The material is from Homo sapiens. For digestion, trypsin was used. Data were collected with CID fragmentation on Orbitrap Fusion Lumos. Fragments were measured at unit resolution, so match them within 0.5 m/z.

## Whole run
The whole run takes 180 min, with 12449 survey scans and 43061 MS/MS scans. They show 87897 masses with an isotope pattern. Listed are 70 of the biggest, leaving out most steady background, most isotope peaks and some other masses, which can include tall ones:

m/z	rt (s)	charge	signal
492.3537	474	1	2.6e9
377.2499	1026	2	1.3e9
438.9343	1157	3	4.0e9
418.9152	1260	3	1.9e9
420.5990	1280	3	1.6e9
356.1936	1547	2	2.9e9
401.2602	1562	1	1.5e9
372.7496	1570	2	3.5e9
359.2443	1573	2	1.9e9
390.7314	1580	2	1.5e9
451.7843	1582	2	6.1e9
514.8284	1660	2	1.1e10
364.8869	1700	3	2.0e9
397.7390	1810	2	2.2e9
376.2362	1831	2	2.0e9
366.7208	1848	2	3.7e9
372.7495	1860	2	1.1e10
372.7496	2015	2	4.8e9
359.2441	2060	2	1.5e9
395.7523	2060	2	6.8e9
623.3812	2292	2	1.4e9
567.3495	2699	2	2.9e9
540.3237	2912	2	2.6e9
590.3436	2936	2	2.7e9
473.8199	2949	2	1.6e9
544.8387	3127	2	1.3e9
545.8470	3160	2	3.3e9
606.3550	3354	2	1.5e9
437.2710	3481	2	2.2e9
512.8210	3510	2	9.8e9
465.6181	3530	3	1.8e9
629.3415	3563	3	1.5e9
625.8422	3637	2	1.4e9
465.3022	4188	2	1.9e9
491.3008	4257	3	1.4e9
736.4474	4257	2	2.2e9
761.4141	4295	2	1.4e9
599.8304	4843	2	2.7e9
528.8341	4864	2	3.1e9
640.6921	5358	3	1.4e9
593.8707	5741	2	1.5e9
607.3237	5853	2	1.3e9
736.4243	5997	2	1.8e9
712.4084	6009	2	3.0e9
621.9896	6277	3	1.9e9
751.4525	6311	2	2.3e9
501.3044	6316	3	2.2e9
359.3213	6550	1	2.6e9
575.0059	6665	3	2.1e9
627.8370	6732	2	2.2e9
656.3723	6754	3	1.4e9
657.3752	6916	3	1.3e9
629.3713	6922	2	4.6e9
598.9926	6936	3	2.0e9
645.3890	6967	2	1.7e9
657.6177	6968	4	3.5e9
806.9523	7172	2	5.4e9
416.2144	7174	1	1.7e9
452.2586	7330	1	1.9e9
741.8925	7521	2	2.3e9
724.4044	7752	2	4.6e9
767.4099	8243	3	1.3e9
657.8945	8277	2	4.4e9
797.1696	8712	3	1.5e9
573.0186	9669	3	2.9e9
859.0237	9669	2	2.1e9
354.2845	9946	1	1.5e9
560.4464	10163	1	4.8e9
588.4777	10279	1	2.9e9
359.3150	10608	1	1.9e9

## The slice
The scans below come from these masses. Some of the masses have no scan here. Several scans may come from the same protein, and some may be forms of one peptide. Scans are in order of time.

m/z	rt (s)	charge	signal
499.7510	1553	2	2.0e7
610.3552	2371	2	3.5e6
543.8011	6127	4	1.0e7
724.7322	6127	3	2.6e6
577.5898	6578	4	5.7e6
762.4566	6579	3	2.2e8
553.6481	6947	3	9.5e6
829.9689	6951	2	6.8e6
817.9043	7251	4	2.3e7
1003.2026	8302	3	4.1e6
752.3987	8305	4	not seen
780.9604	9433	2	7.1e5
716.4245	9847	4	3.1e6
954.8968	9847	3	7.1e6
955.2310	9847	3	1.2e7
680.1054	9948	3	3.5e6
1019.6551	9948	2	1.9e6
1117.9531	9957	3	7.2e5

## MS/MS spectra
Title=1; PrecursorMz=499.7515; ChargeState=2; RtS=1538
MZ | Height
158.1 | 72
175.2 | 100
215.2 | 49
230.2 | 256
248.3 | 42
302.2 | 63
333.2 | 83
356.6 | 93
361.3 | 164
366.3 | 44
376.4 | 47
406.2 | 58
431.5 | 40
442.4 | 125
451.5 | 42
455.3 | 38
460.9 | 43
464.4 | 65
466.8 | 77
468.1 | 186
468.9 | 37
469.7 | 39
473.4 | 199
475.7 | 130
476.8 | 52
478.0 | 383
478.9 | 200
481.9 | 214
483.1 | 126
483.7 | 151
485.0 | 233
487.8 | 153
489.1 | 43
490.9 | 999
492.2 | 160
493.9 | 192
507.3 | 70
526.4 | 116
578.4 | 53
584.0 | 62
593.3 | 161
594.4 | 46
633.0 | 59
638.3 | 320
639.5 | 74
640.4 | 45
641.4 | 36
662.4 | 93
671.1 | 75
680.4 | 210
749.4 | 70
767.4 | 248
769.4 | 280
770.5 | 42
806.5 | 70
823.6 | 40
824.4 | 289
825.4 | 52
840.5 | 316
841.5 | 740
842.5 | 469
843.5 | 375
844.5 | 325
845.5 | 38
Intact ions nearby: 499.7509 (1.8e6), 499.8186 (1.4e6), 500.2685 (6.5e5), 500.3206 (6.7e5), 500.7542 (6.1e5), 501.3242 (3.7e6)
Peak labels: 175.2 = y_1; 406.2 = y_4; 507.3 = y_5; 638.3 = y_6; 361.3 = b_1; 492.2 = b_2; 593.3 = b_3; 680.4 = b_4; 767.4 = b_5; 824.4 = b_6; 158.1 = y_1-NH3; 215.2 = y_2-NH3; 302.2 = y_3-NH3; 662.4 = b_4-H2O; 749.4 = b_5-H2O; 806.5 = b_6-H2O; 333.2 = a_1; 464.4 = a_2; 490.9 = p-H2O^2+; 594.4 = b_3 isotope; 639.5 = y_6 isotope; 825.4 = b_6 isotope
Ranking:
  (+229.16)-MMTSSGR 99%

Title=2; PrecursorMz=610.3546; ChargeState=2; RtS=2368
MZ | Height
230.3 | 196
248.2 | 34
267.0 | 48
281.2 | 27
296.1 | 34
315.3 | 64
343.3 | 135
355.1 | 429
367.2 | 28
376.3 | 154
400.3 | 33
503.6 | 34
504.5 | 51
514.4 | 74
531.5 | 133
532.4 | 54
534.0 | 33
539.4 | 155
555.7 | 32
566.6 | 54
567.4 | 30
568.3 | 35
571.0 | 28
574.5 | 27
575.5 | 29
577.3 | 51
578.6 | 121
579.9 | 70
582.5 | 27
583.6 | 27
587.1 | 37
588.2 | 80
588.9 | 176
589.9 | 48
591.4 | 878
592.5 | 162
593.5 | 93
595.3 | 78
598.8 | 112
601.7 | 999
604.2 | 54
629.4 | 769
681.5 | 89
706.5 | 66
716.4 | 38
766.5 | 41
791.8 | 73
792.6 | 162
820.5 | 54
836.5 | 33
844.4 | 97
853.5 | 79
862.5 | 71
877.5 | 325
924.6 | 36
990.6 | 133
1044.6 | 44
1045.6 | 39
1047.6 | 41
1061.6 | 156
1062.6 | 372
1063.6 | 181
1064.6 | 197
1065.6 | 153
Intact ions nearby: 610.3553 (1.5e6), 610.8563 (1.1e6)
Peak labels: 376.3 = y_1; 504.5 = y_2; 591.4 = y_3; 706.5 = y_4; 820.5 = y_5; 877.5 = y_6; 343.3 = b_1; 400.3 = b_2; 514.4 = b_3; 629.4 = b_4; 716.4 = b_5; 844.4 = b_6; 315.3 = a_1; 601.7 = p-H2O^2+; 592.5 = y_3 isotope
Ranking:
  (+229.16)-LGNDSQK(+229.16) 99%

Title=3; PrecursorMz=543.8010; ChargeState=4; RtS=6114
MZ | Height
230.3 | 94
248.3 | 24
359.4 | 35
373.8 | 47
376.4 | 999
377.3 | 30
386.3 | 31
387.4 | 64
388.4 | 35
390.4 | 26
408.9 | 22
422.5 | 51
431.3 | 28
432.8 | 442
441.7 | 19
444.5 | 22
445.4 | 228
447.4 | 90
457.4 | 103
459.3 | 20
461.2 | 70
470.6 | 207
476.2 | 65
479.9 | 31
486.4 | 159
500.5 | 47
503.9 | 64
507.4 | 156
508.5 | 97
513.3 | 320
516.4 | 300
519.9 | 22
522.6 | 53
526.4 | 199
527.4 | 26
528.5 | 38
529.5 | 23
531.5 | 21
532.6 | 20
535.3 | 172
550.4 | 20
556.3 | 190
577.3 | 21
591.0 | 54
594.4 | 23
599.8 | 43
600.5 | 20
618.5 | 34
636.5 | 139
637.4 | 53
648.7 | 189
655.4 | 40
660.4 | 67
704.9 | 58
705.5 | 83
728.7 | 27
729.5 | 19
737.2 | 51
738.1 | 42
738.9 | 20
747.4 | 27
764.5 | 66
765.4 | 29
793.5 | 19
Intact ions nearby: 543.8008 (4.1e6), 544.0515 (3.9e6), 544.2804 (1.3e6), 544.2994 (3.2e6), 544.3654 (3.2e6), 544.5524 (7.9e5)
Peak labels: 376.4 = y_1; 507.4 = y_2; 636.5 = y_3; 764.5 = y_4; 648.7 = b_10^2+; 432.8 = b_10^3+; 470.6 = b_11^3+; 747.4 = y_4-NH3; 528.5 = a_3; 513.3 = b_12^3+ or b_8-H2O^2+; 377.3 = y_1 isotope; 637.4 = y_3 isotope; 765.4 = y_4 isotope
Ranking:
  (+229.16)-LRGTADVTHDLQEMK(+229.16) 99%

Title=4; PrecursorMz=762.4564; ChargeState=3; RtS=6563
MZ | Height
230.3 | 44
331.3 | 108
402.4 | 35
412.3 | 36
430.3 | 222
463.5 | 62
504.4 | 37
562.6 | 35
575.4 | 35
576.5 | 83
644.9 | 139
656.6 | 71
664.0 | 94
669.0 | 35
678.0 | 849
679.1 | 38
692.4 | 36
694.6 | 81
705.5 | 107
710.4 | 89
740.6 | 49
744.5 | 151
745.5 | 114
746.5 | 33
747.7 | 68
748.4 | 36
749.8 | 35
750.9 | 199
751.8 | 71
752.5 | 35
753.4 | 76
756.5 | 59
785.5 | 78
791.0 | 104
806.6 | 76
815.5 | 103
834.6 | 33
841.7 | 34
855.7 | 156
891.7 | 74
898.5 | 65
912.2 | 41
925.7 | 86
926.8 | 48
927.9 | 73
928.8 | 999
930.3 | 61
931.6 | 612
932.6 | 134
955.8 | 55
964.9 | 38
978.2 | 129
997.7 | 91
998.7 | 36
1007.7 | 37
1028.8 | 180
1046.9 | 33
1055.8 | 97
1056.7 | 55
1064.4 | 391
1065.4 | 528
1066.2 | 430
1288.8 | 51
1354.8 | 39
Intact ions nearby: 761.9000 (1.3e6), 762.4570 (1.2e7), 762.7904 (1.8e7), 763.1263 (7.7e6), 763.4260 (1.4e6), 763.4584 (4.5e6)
Peak labels: 463.5 = y_2; 576.5 = y_3; 705.5 = y_4; 834.6 = y_5; 931.6 = y_6; 1288.8 = y_7; 644.9 = y_7^2+; 694.6 = y_8^2+; 750.9 = y_9^2+; 815.5 = y_10^2+; 928.8 = y_12^2+; 978.2 = y_13^2+; 331.3 = b_1; 430.3 = b_2; 785.5 = b_5; 898.5 = b_6; 997.7 = b_7; 1354.8 = b_8; 678.0 = b_8^2+; 791.0 = b_10^2+; 855.7 = b_11^2+; 912.2 = b_12^2+; 955.8 = b_13^2+; 806.6 = y_10-H2O^2+; 412.3 = b_2-H2O; 669.0 = b_8-H2O^2+; 402.4 = a_2; 932.6 = y_6 isotope; 998.7 = b_7 isotope
Ranking:
  (+229.16)-TVPEELVK(+229.16)PEELSK(+229.16) 99%

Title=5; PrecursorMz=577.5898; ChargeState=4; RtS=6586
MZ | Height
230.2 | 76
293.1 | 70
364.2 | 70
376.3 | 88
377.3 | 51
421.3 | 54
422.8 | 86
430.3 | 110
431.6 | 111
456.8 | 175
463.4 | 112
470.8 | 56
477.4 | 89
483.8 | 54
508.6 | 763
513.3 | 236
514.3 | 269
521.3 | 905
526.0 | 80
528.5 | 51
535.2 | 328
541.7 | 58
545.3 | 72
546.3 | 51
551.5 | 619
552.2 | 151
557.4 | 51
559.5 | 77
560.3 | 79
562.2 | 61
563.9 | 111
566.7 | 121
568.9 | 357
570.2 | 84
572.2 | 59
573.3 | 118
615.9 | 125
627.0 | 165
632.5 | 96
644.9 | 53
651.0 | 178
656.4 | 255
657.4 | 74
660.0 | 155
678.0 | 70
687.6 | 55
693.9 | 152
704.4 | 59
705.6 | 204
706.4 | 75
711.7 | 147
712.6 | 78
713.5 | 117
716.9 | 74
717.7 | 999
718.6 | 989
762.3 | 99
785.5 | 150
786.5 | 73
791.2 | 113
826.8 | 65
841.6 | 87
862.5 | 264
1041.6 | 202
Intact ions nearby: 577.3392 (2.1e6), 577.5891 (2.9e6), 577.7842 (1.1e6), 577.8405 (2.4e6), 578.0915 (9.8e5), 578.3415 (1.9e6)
Against scan 4, the neutral mass is about 21.98 Da heavier. Shared peaks include that scan's b_2, b_5, b_8^2+, b_10^2+ and y_2. Shifted by that mass, divided by the ion's charge: that scan's y_8^2+ to 705.6, y_9^2+ to 762.3, y_10^2+ to 826.8.
Peak labels: 376.3 = y_1; 463.4 = y_2; 364.2 = y_4^2+; 477.4 = y_6^2+; 705.6 = y_8^2+; 762.3 = y_9^2+; 508.6 = y_9^3+; 826.8 = y_10^2+; 551.5 = y_10^3+; 627.0 = y_12^3+; 660.0 = y_13^3+; 430.3 = b_2; 656.4 = b_4; 785.5 = b_5; 678.0 = b_8^2+; 791.2 = b_10^2+; 573.3 = p-H2O^4+; 657.4 = b_4 isotope; 786.5 = b_5 isotope
Ranking:
  (+229.16)-TVPEELVK(+229.16)PEELSK(+229.16), carrying a sodium ion in place of a proton (+21.982 Da) at an undetermined site 90%

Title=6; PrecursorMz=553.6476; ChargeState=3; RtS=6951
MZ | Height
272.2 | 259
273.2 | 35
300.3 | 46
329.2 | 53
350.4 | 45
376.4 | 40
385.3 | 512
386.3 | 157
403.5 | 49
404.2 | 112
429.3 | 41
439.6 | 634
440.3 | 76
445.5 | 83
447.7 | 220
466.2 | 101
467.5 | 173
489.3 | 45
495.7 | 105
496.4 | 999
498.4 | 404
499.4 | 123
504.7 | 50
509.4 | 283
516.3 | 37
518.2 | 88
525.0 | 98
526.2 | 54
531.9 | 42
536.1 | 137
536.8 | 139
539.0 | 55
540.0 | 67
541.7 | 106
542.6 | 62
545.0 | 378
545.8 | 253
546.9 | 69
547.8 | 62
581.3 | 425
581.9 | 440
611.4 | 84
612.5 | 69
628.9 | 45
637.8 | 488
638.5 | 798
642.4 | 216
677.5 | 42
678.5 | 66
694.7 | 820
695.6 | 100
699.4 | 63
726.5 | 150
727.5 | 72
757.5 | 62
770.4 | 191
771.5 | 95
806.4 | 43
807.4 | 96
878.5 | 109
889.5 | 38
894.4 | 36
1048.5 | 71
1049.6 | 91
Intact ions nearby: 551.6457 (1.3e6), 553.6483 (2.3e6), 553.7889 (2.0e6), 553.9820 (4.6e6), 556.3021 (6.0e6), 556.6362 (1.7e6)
Peak labels: 272.2 = y_2; 385.3 = y_3; 498.4 = y_4; 611.4 = y_5; 726.5 = y_6; 889.5 = y_7; 445.5 = y_7^2+; 509.4 = y_9^2+; 329.2 = b_1; 642.4 = b_4; 699.4 = b_5; 770.4 = b_6; 467.5 = b_7^2+; 1048.5 = b_8; 525.0 = b_8^2+; 581.3 = b_9^2+; 637.8 = b_10^2+; 694.7 = b_11^2+; 628.9 = b_10-H2O^2+; 386.3 = y_3 isotope; 499.4 = y_4 isotope; 727.5 = y_6 isotope; 771.5 = b_6 isotope
Ranking:
  (+229.16)-VPSEGAYDIILPR 99%

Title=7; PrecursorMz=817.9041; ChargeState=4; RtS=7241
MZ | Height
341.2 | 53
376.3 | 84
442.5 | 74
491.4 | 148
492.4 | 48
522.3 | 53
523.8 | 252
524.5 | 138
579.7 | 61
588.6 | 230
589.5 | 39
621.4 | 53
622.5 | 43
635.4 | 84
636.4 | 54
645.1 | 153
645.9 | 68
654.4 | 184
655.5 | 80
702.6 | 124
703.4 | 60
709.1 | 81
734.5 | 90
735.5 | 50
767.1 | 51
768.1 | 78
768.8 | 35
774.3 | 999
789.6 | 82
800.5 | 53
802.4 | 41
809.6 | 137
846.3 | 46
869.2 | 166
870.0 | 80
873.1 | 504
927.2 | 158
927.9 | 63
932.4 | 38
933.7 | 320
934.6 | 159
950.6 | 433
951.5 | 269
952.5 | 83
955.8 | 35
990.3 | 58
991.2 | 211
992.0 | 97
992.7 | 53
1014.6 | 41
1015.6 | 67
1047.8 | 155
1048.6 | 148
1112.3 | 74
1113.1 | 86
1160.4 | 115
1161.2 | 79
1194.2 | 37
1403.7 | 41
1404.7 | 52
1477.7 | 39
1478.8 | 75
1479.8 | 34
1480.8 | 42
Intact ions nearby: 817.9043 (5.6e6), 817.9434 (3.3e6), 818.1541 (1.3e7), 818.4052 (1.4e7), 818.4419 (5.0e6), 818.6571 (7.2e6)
Peak labels: nothing assigned
Ranking: no confident match

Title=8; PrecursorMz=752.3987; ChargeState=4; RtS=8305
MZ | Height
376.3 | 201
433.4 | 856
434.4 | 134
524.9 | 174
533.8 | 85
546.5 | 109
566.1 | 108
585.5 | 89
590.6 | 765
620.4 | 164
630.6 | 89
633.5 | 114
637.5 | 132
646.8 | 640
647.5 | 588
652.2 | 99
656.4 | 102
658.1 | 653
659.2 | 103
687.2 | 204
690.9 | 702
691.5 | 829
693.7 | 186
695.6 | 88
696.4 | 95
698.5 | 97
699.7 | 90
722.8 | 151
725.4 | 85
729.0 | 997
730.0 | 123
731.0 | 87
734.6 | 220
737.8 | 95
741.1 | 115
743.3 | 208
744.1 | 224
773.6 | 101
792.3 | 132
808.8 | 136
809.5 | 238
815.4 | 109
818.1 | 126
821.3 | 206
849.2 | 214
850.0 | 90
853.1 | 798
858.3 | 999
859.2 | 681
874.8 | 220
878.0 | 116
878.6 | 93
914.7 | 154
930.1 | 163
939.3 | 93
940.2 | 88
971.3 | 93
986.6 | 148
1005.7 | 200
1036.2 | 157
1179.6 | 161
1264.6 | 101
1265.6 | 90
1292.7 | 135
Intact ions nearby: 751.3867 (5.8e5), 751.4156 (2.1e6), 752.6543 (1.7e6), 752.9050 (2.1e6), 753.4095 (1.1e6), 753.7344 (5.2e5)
Peak labels: 376.3 = y_1; 433.4 = y_2; 546.5 = y_3; 633.5 = y_4; 566.1 = y_9^2+; 630.6 = y_10^2+; 722.8 = y_12^2+; 858.3 = y_15^2+; 914.7 = y_16^2+; 971.3 = y_17^2+; 1179.6 = b_9; 590.6 = b_9^2+; 1292.7 = b_10; 818.1 = b_14^2+; 874.8 = b_15^2+; 939.3 = b_16^2+; 773.6 = b_13-H2O^2+; 434.4 = y_2 isotope
Ranking:
  (+229.16)-YDLESASAILPSSAIEDPDLGSLGK(+229.16) 90%

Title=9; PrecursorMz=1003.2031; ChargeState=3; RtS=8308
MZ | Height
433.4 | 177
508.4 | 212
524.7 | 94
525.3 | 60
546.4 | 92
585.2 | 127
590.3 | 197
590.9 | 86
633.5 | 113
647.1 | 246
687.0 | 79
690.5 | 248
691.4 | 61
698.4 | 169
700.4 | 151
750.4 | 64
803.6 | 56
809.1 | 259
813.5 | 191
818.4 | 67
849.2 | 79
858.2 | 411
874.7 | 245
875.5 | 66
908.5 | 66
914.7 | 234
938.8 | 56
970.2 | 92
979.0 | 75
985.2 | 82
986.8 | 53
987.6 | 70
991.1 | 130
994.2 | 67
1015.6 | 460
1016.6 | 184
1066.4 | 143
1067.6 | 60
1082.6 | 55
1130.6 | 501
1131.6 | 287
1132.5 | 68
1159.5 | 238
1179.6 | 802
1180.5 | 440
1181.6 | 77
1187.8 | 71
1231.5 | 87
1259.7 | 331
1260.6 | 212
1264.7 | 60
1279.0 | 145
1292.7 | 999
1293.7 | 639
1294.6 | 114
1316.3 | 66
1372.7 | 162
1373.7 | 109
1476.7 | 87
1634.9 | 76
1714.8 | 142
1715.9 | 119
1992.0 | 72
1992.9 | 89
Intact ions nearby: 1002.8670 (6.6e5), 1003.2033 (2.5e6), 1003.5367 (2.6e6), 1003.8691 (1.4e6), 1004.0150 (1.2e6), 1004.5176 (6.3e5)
Peak labels: 433.4 = y_2; 546.4 = y_3; 633.5 = y_4; 690.5 = y_5; 803.6 = y_6; 1015.6 = y_8; 1130.6 = y_9; 1259.7 = y_10; 1372.7 = y_11; 687.0 = y_11^2+; 1714.8 = y_15; 858.2 = y_15^2+; 914.7 = y_16^2+; 750.4 = b_4; 908.5 = b_6; 1066.4 = b_8; 1179.6 = b_9; 590.3 = b_9^2+; 1292.7 = b_10; 647.1 = b_10^2+; 1476.7 = b_12; 1634.9 = b_14; 818.4 = b_14^2+; 874.7 = b_15^2+; 938.8 = b_16^2+; 1992.0 = b_17; 1159.5 = b_20^2+; 1187.8 = b_21^2+; 1231.5 = b_22^2+; 1316.3 = b_24^2+; 987.6 = b_17-H2O^2+; 1264.7 = a_10; 508.4 = y_8^2+ or b_2; 691.4 = y_5 isotope; 1016.6 = y_8 isotope; 1067.6 = b_8 isotope; 1131.6 = y_9 isotope; 1180.5 = b_9 isotope; 1260.6 = y_10 isotope; 1293.7 = b_10 isotope; 1373.7 = y_11 isotope; 1715.9 = y_15 isotope; 1992.9 = b_17 isotope
Ranking:
  (+229.16)-YDLESASAILPSSAIEDPDLGSLGK(+229.16) isolated at M+1 99%

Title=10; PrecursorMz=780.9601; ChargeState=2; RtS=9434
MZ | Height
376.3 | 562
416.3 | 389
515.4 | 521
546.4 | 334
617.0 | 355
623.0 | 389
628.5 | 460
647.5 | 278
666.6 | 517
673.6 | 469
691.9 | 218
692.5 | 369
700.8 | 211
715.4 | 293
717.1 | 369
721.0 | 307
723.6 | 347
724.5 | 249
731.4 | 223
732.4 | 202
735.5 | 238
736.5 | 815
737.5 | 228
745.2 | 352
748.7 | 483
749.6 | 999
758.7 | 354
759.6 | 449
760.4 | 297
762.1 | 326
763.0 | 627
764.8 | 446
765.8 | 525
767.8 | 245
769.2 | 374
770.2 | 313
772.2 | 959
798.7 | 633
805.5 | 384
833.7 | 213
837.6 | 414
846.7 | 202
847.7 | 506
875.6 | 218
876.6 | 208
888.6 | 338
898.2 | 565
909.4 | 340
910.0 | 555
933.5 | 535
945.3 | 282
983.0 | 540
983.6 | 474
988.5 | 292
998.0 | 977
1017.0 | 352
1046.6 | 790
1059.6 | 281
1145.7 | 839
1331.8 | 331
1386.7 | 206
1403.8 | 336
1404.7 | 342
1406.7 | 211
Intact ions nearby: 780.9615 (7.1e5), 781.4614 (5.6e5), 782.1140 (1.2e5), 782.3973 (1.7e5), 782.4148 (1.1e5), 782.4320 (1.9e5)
Peak labels: 846.7 = y_7; 933.5 = y_8; 1046.6 = y_9; 1145.7 = y_10; 416.3 = b_1; 515.4 = b_2; 628.5 = b_3; 715.4 = b_4; 875.6 = b_5; 988.5 = b_6; 1059.6 = b_7; 1386.7 = b_10; 772.2 = p-H2O^2+
Ranking:
  (+229.16)-WVLSC(+57.02)LATLLR 99%

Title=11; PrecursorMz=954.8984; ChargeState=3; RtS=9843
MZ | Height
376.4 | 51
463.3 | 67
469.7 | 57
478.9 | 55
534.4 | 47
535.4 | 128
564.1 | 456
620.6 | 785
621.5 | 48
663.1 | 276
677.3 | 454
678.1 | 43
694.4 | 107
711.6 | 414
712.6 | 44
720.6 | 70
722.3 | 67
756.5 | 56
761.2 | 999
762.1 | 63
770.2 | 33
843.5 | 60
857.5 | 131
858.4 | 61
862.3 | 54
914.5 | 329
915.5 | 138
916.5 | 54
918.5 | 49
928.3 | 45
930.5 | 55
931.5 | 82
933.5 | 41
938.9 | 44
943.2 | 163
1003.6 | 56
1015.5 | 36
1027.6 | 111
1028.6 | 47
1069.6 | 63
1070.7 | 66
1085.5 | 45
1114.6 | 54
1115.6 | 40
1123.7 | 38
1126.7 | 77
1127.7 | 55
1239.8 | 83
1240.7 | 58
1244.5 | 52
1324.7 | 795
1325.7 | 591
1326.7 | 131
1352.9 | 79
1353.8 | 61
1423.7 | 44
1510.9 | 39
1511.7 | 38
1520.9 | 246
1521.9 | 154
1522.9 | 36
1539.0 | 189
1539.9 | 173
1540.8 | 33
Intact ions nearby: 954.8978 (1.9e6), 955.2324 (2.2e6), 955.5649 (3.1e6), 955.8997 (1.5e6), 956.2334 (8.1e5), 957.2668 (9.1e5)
Peak labels: 376.4 = y_1; 463.3 = y_2; 534.4 = y_3; 694.4 = y_4; 857.5 = y_5; 914.5 = y_6; 1027.6 = y_7; 1114.6 = y_8; 1324.7 = y_10; 663.1 = y_10^2+; 1423.7 = y_11; 1510.9 = y_12; 756.5 = b_5; 843.5 = b_6; 1069.6 = b_8; 535.4 = b_8^2+; 1126.7 = b_9; 564.1 = b_9^2+; 1239.8 = b_10; 620.6 = b_10^2+; 1352.9 = b_11; 677.3 = b_11^2+; 720.6 = b_12^2+; 1539.0 = b_13; 770.2 = b_13^2+; 1003.6 = b_18^2+; 711.6 = b_12-H2O^2+; 1520.9 = b_13-H2O; 761.2 = b_13-H2O^2+; 858.4 = y_5 isotope; 915.5 = y_6 isotope; 1028.6 = y_7 isotope; 1115.6 = y_8 isotope; 1127.7 = b_9 isotope; 1240.7 = b_10 isotope; 1325.7 = y_10 isotope; 1353.8 = b_11 isotope; 1511.7 = y_12 isotope; 1521.9 = b_13-H2O isotope; 1539.9 = b_13 isotope
Ranking:
  (+229.16)-IVTVNSILGIISVPLSIGYC(+57.02)ASK(+229.16) 99%

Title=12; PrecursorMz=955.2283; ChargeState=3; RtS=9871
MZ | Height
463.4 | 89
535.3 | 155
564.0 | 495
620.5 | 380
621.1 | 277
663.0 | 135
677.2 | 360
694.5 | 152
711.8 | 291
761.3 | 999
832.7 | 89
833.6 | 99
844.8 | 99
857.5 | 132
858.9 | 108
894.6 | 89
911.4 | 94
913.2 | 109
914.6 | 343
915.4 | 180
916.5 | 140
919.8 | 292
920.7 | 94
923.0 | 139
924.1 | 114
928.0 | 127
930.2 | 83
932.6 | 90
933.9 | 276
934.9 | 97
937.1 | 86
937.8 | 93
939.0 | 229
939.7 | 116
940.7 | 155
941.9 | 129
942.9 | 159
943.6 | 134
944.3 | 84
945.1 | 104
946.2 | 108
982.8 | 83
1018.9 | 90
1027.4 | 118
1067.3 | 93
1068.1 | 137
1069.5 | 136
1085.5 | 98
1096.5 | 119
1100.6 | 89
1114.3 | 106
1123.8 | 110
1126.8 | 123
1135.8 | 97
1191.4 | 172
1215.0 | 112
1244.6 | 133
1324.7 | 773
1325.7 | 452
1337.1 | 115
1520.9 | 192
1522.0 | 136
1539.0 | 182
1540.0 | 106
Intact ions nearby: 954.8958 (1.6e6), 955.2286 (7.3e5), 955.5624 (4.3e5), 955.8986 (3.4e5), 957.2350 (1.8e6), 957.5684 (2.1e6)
Peak labels: 463.4 = y_2; 694.5 = y_4; 857.5 = y_5; 914.6 = y_6; 1324.7 = y_10; 663.0 = y_10^2+; 1126.8 = b_9; 564.0 = b_9^2+; 620.5 = b_10^2+; 677.2 = b_11^2+; 1539.0 = b_13; 1085.5 = b_19^2+; 1244.6 = b_22^2+; 761.3 = b_13-H2O^2+; 915.4 = y_6 isotope; 1325.7 = y_10 isotope; 1540.0 = b_13 isotope
Ranking:
  (+229.16)-IVTVNSILGIISVPLSIGYC(+57.02)ASK(+229.16) isolated at M+1 90%

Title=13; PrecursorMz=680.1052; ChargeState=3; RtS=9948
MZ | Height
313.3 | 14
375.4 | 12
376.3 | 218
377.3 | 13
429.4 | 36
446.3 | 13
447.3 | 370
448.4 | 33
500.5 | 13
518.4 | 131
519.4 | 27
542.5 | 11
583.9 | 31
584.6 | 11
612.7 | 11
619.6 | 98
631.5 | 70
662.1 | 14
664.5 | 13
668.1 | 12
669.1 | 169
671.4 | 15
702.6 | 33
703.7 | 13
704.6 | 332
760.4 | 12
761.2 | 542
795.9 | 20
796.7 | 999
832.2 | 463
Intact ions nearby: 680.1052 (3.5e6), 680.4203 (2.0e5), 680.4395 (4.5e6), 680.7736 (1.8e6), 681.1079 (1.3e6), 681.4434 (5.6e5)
Peak labels: 376.3 = y_1; 447.3 = y_2; 518.4 = y_3; 631.5 = y_4; 702.6 = y_5; 583.9 = b_9^2+; 619.6 = b_10^2+; 669.1 = b_11^2+; 704.6 = b_12^2+; 761.2 = b_13^2+; 796.7 = b_14^2+; 832.2 = b_15^2+; 429.4 = y_2-H2O; 377.3 = y_1 isotope; 448.4 = y_2 isotope; 703.7 = y_5 isotope
Ranking:
  (+229.16)-AGIIQVLLEAVAIAAK(+229.16) 90%

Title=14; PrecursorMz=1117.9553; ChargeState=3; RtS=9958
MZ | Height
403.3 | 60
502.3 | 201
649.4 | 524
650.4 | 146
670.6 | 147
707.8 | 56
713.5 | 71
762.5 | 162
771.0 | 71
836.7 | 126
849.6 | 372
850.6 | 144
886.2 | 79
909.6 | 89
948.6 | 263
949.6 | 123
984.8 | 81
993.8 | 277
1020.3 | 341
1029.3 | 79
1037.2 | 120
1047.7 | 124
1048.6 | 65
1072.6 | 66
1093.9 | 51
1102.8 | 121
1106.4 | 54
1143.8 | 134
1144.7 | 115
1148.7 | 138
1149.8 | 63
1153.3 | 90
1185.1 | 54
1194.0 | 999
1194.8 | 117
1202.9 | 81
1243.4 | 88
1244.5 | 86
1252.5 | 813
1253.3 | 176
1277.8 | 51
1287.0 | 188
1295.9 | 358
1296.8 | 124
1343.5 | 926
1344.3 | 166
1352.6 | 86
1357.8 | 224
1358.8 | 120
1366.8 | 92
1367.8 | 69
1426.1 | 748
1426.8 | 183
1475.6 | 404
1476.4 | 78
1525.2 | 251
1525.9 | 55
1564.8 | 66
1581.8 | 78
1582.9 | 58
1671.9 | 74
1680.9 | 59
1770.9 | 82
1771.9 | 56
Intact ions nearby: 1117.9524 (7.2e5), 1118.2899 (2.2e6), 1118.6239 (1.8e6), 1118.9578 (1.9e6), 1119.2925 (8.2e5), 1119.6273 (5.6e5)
Peak labels: 403.3 = y_3; 502.3 = y_4; 649.4 = y_5; 762.5 = y_6; 849.6 = y_7; 948.6 = y_8; 1047.7 = y_9; 1148.7 = y_10; 1366.8 = y_12; 1581.8 = y_14; 1680.9 = y_15; 713.5 = b_5; 909.6 = b_7; 1072.6 = b_8; 1143.8 = b_9; 1357.8 = b_11; 1671.9 = b_15; 836.7 = b_15^2+; 1770.9 = b_16; 886.2 = b_16^2+; 993.8 = b_18^2+; 1029.3 = b_19^2+; 1102.8 = b_20^2+; 1153.3 = b_21^2+; 1202.9 = b_22^2+; 1252.5 = b_23^2+; 1352.6 = b_25^2+; 1426.1 = b_26^2+; 1475.6 = b_27^2+; 1525.2 = b_28^2+; 1277.8 = y_11-H2O; 1564.8 = y_14-NH3; 984.8 = b_18-H2O^2+; 1020.3 = b_19-H2O^2+; 1093.9 = b_20-H2O^2+; 1194.0 = b_22-H2O^2+; 1243.4 = b_23-H2O^2+; 1287.0 = b_24-H2O^2+; 1343.5 = b_25-H2O^2+; 1295.9 = y_11 or b_24^2+; 650.4 = y_5 isotope; 850.6 = y_7 isotope; 949.6 = y_8 isotope; 1048.6 = y_9 isotope; 1144.7 = b_9 isotope; 1149.8 = y_10 isotope; 1358.8 = b_11 isotope; 1367.8 = y_12 isotope; 1582.9 = y_14 isotope; 1771.9 = b_16 isotope
Ranking:
  (+229.16)-AGVQQPVYATIGSGIVNTAFTVVSLFVVER 99%

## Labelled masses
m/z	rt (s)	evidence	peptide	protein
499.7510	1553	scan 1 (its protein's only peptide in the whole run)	(+229.16)-MMTSSGR	SCRN3 (rests on one peptide)
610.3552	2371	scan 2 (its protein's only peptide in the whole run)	(+229.16)-LGNDSQK(+229.16)	MOCS3 (rests on one peptide)
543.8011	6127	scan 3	(+229.16)-LRGTADVTHDLQEMK(+229.16)	SLC2A1
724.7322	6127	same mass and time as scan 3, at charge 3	(+229.16)-LRGTADVTHDLQEMK(+229.16)	SLC2A1
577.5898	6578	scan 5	(+229.16)-TVPEELVK(+229.16)PEELSK(+229.16) plus a sodium ion in place of a proton (+21.982 Da), site not determined	PRPF19
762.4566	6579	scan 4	(+229.16)-TVPEELVK(+229.16)PEELSK(+229.16)	PRPF19
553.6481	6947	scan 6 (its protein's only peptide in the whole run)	(+229.16)-VPSEGAYDIILPR	GPRC5C (rests on one peptide)
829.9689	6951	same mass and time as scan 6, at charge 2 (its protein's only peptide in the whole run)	(+229.16)-VPSEGAYDIILPR	GPRC5C (rests on one peptide)
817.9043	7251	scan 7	unknown	-
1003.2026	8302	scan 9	(+229.16)-YDLESASAILPSSAIEDPDLGSLGK(+229.16) isolated at M+1	RAB11FIP5
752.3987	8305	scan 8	(+229.16)-YDLESASAILPSSAIEDPDLGSLGK(+229.16)	RAB11FIP5
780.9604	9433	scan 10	(+229.16)-WVLSC(+57.02)LATLLR	RRP12
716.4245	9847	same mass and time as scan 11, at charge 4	(+229.16)-IVTVNSILGIISVPLSIGYC(+57.02)ASK(+229.16)	DHRS7
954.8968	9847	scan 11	(+229.16)-IVTVNSILGIISVPLSIGYC(+57.02)ASK(+229.16)	DHRS7
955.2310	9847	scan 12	(+229.16)-IVTVNSILGIISVPLSIGYC(+57.02)ASK(+229.16) isolated at M+1	DHRS7
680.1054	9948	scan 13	(+229.16)-AGIIQVLLEAVAIAAK(+229.16)	EFR3A
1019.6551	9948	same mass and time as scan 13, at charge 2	(+229.16)-AGIIQVLLEAVAIAAK(+229.16)	EFR3A
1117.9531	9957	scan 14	(+229.16)-AGVQQPVYATIGSGIVNTAFTVVSLFVVER	SLC2A1

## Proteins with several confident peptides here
- Scans 3 and 14: 2 peptides of Solute carrier family 2, facilitated glucose transporter member 1 (SLC2A1, P11166). These scans cover residues 231-245 and 301-330 of its 492 residues.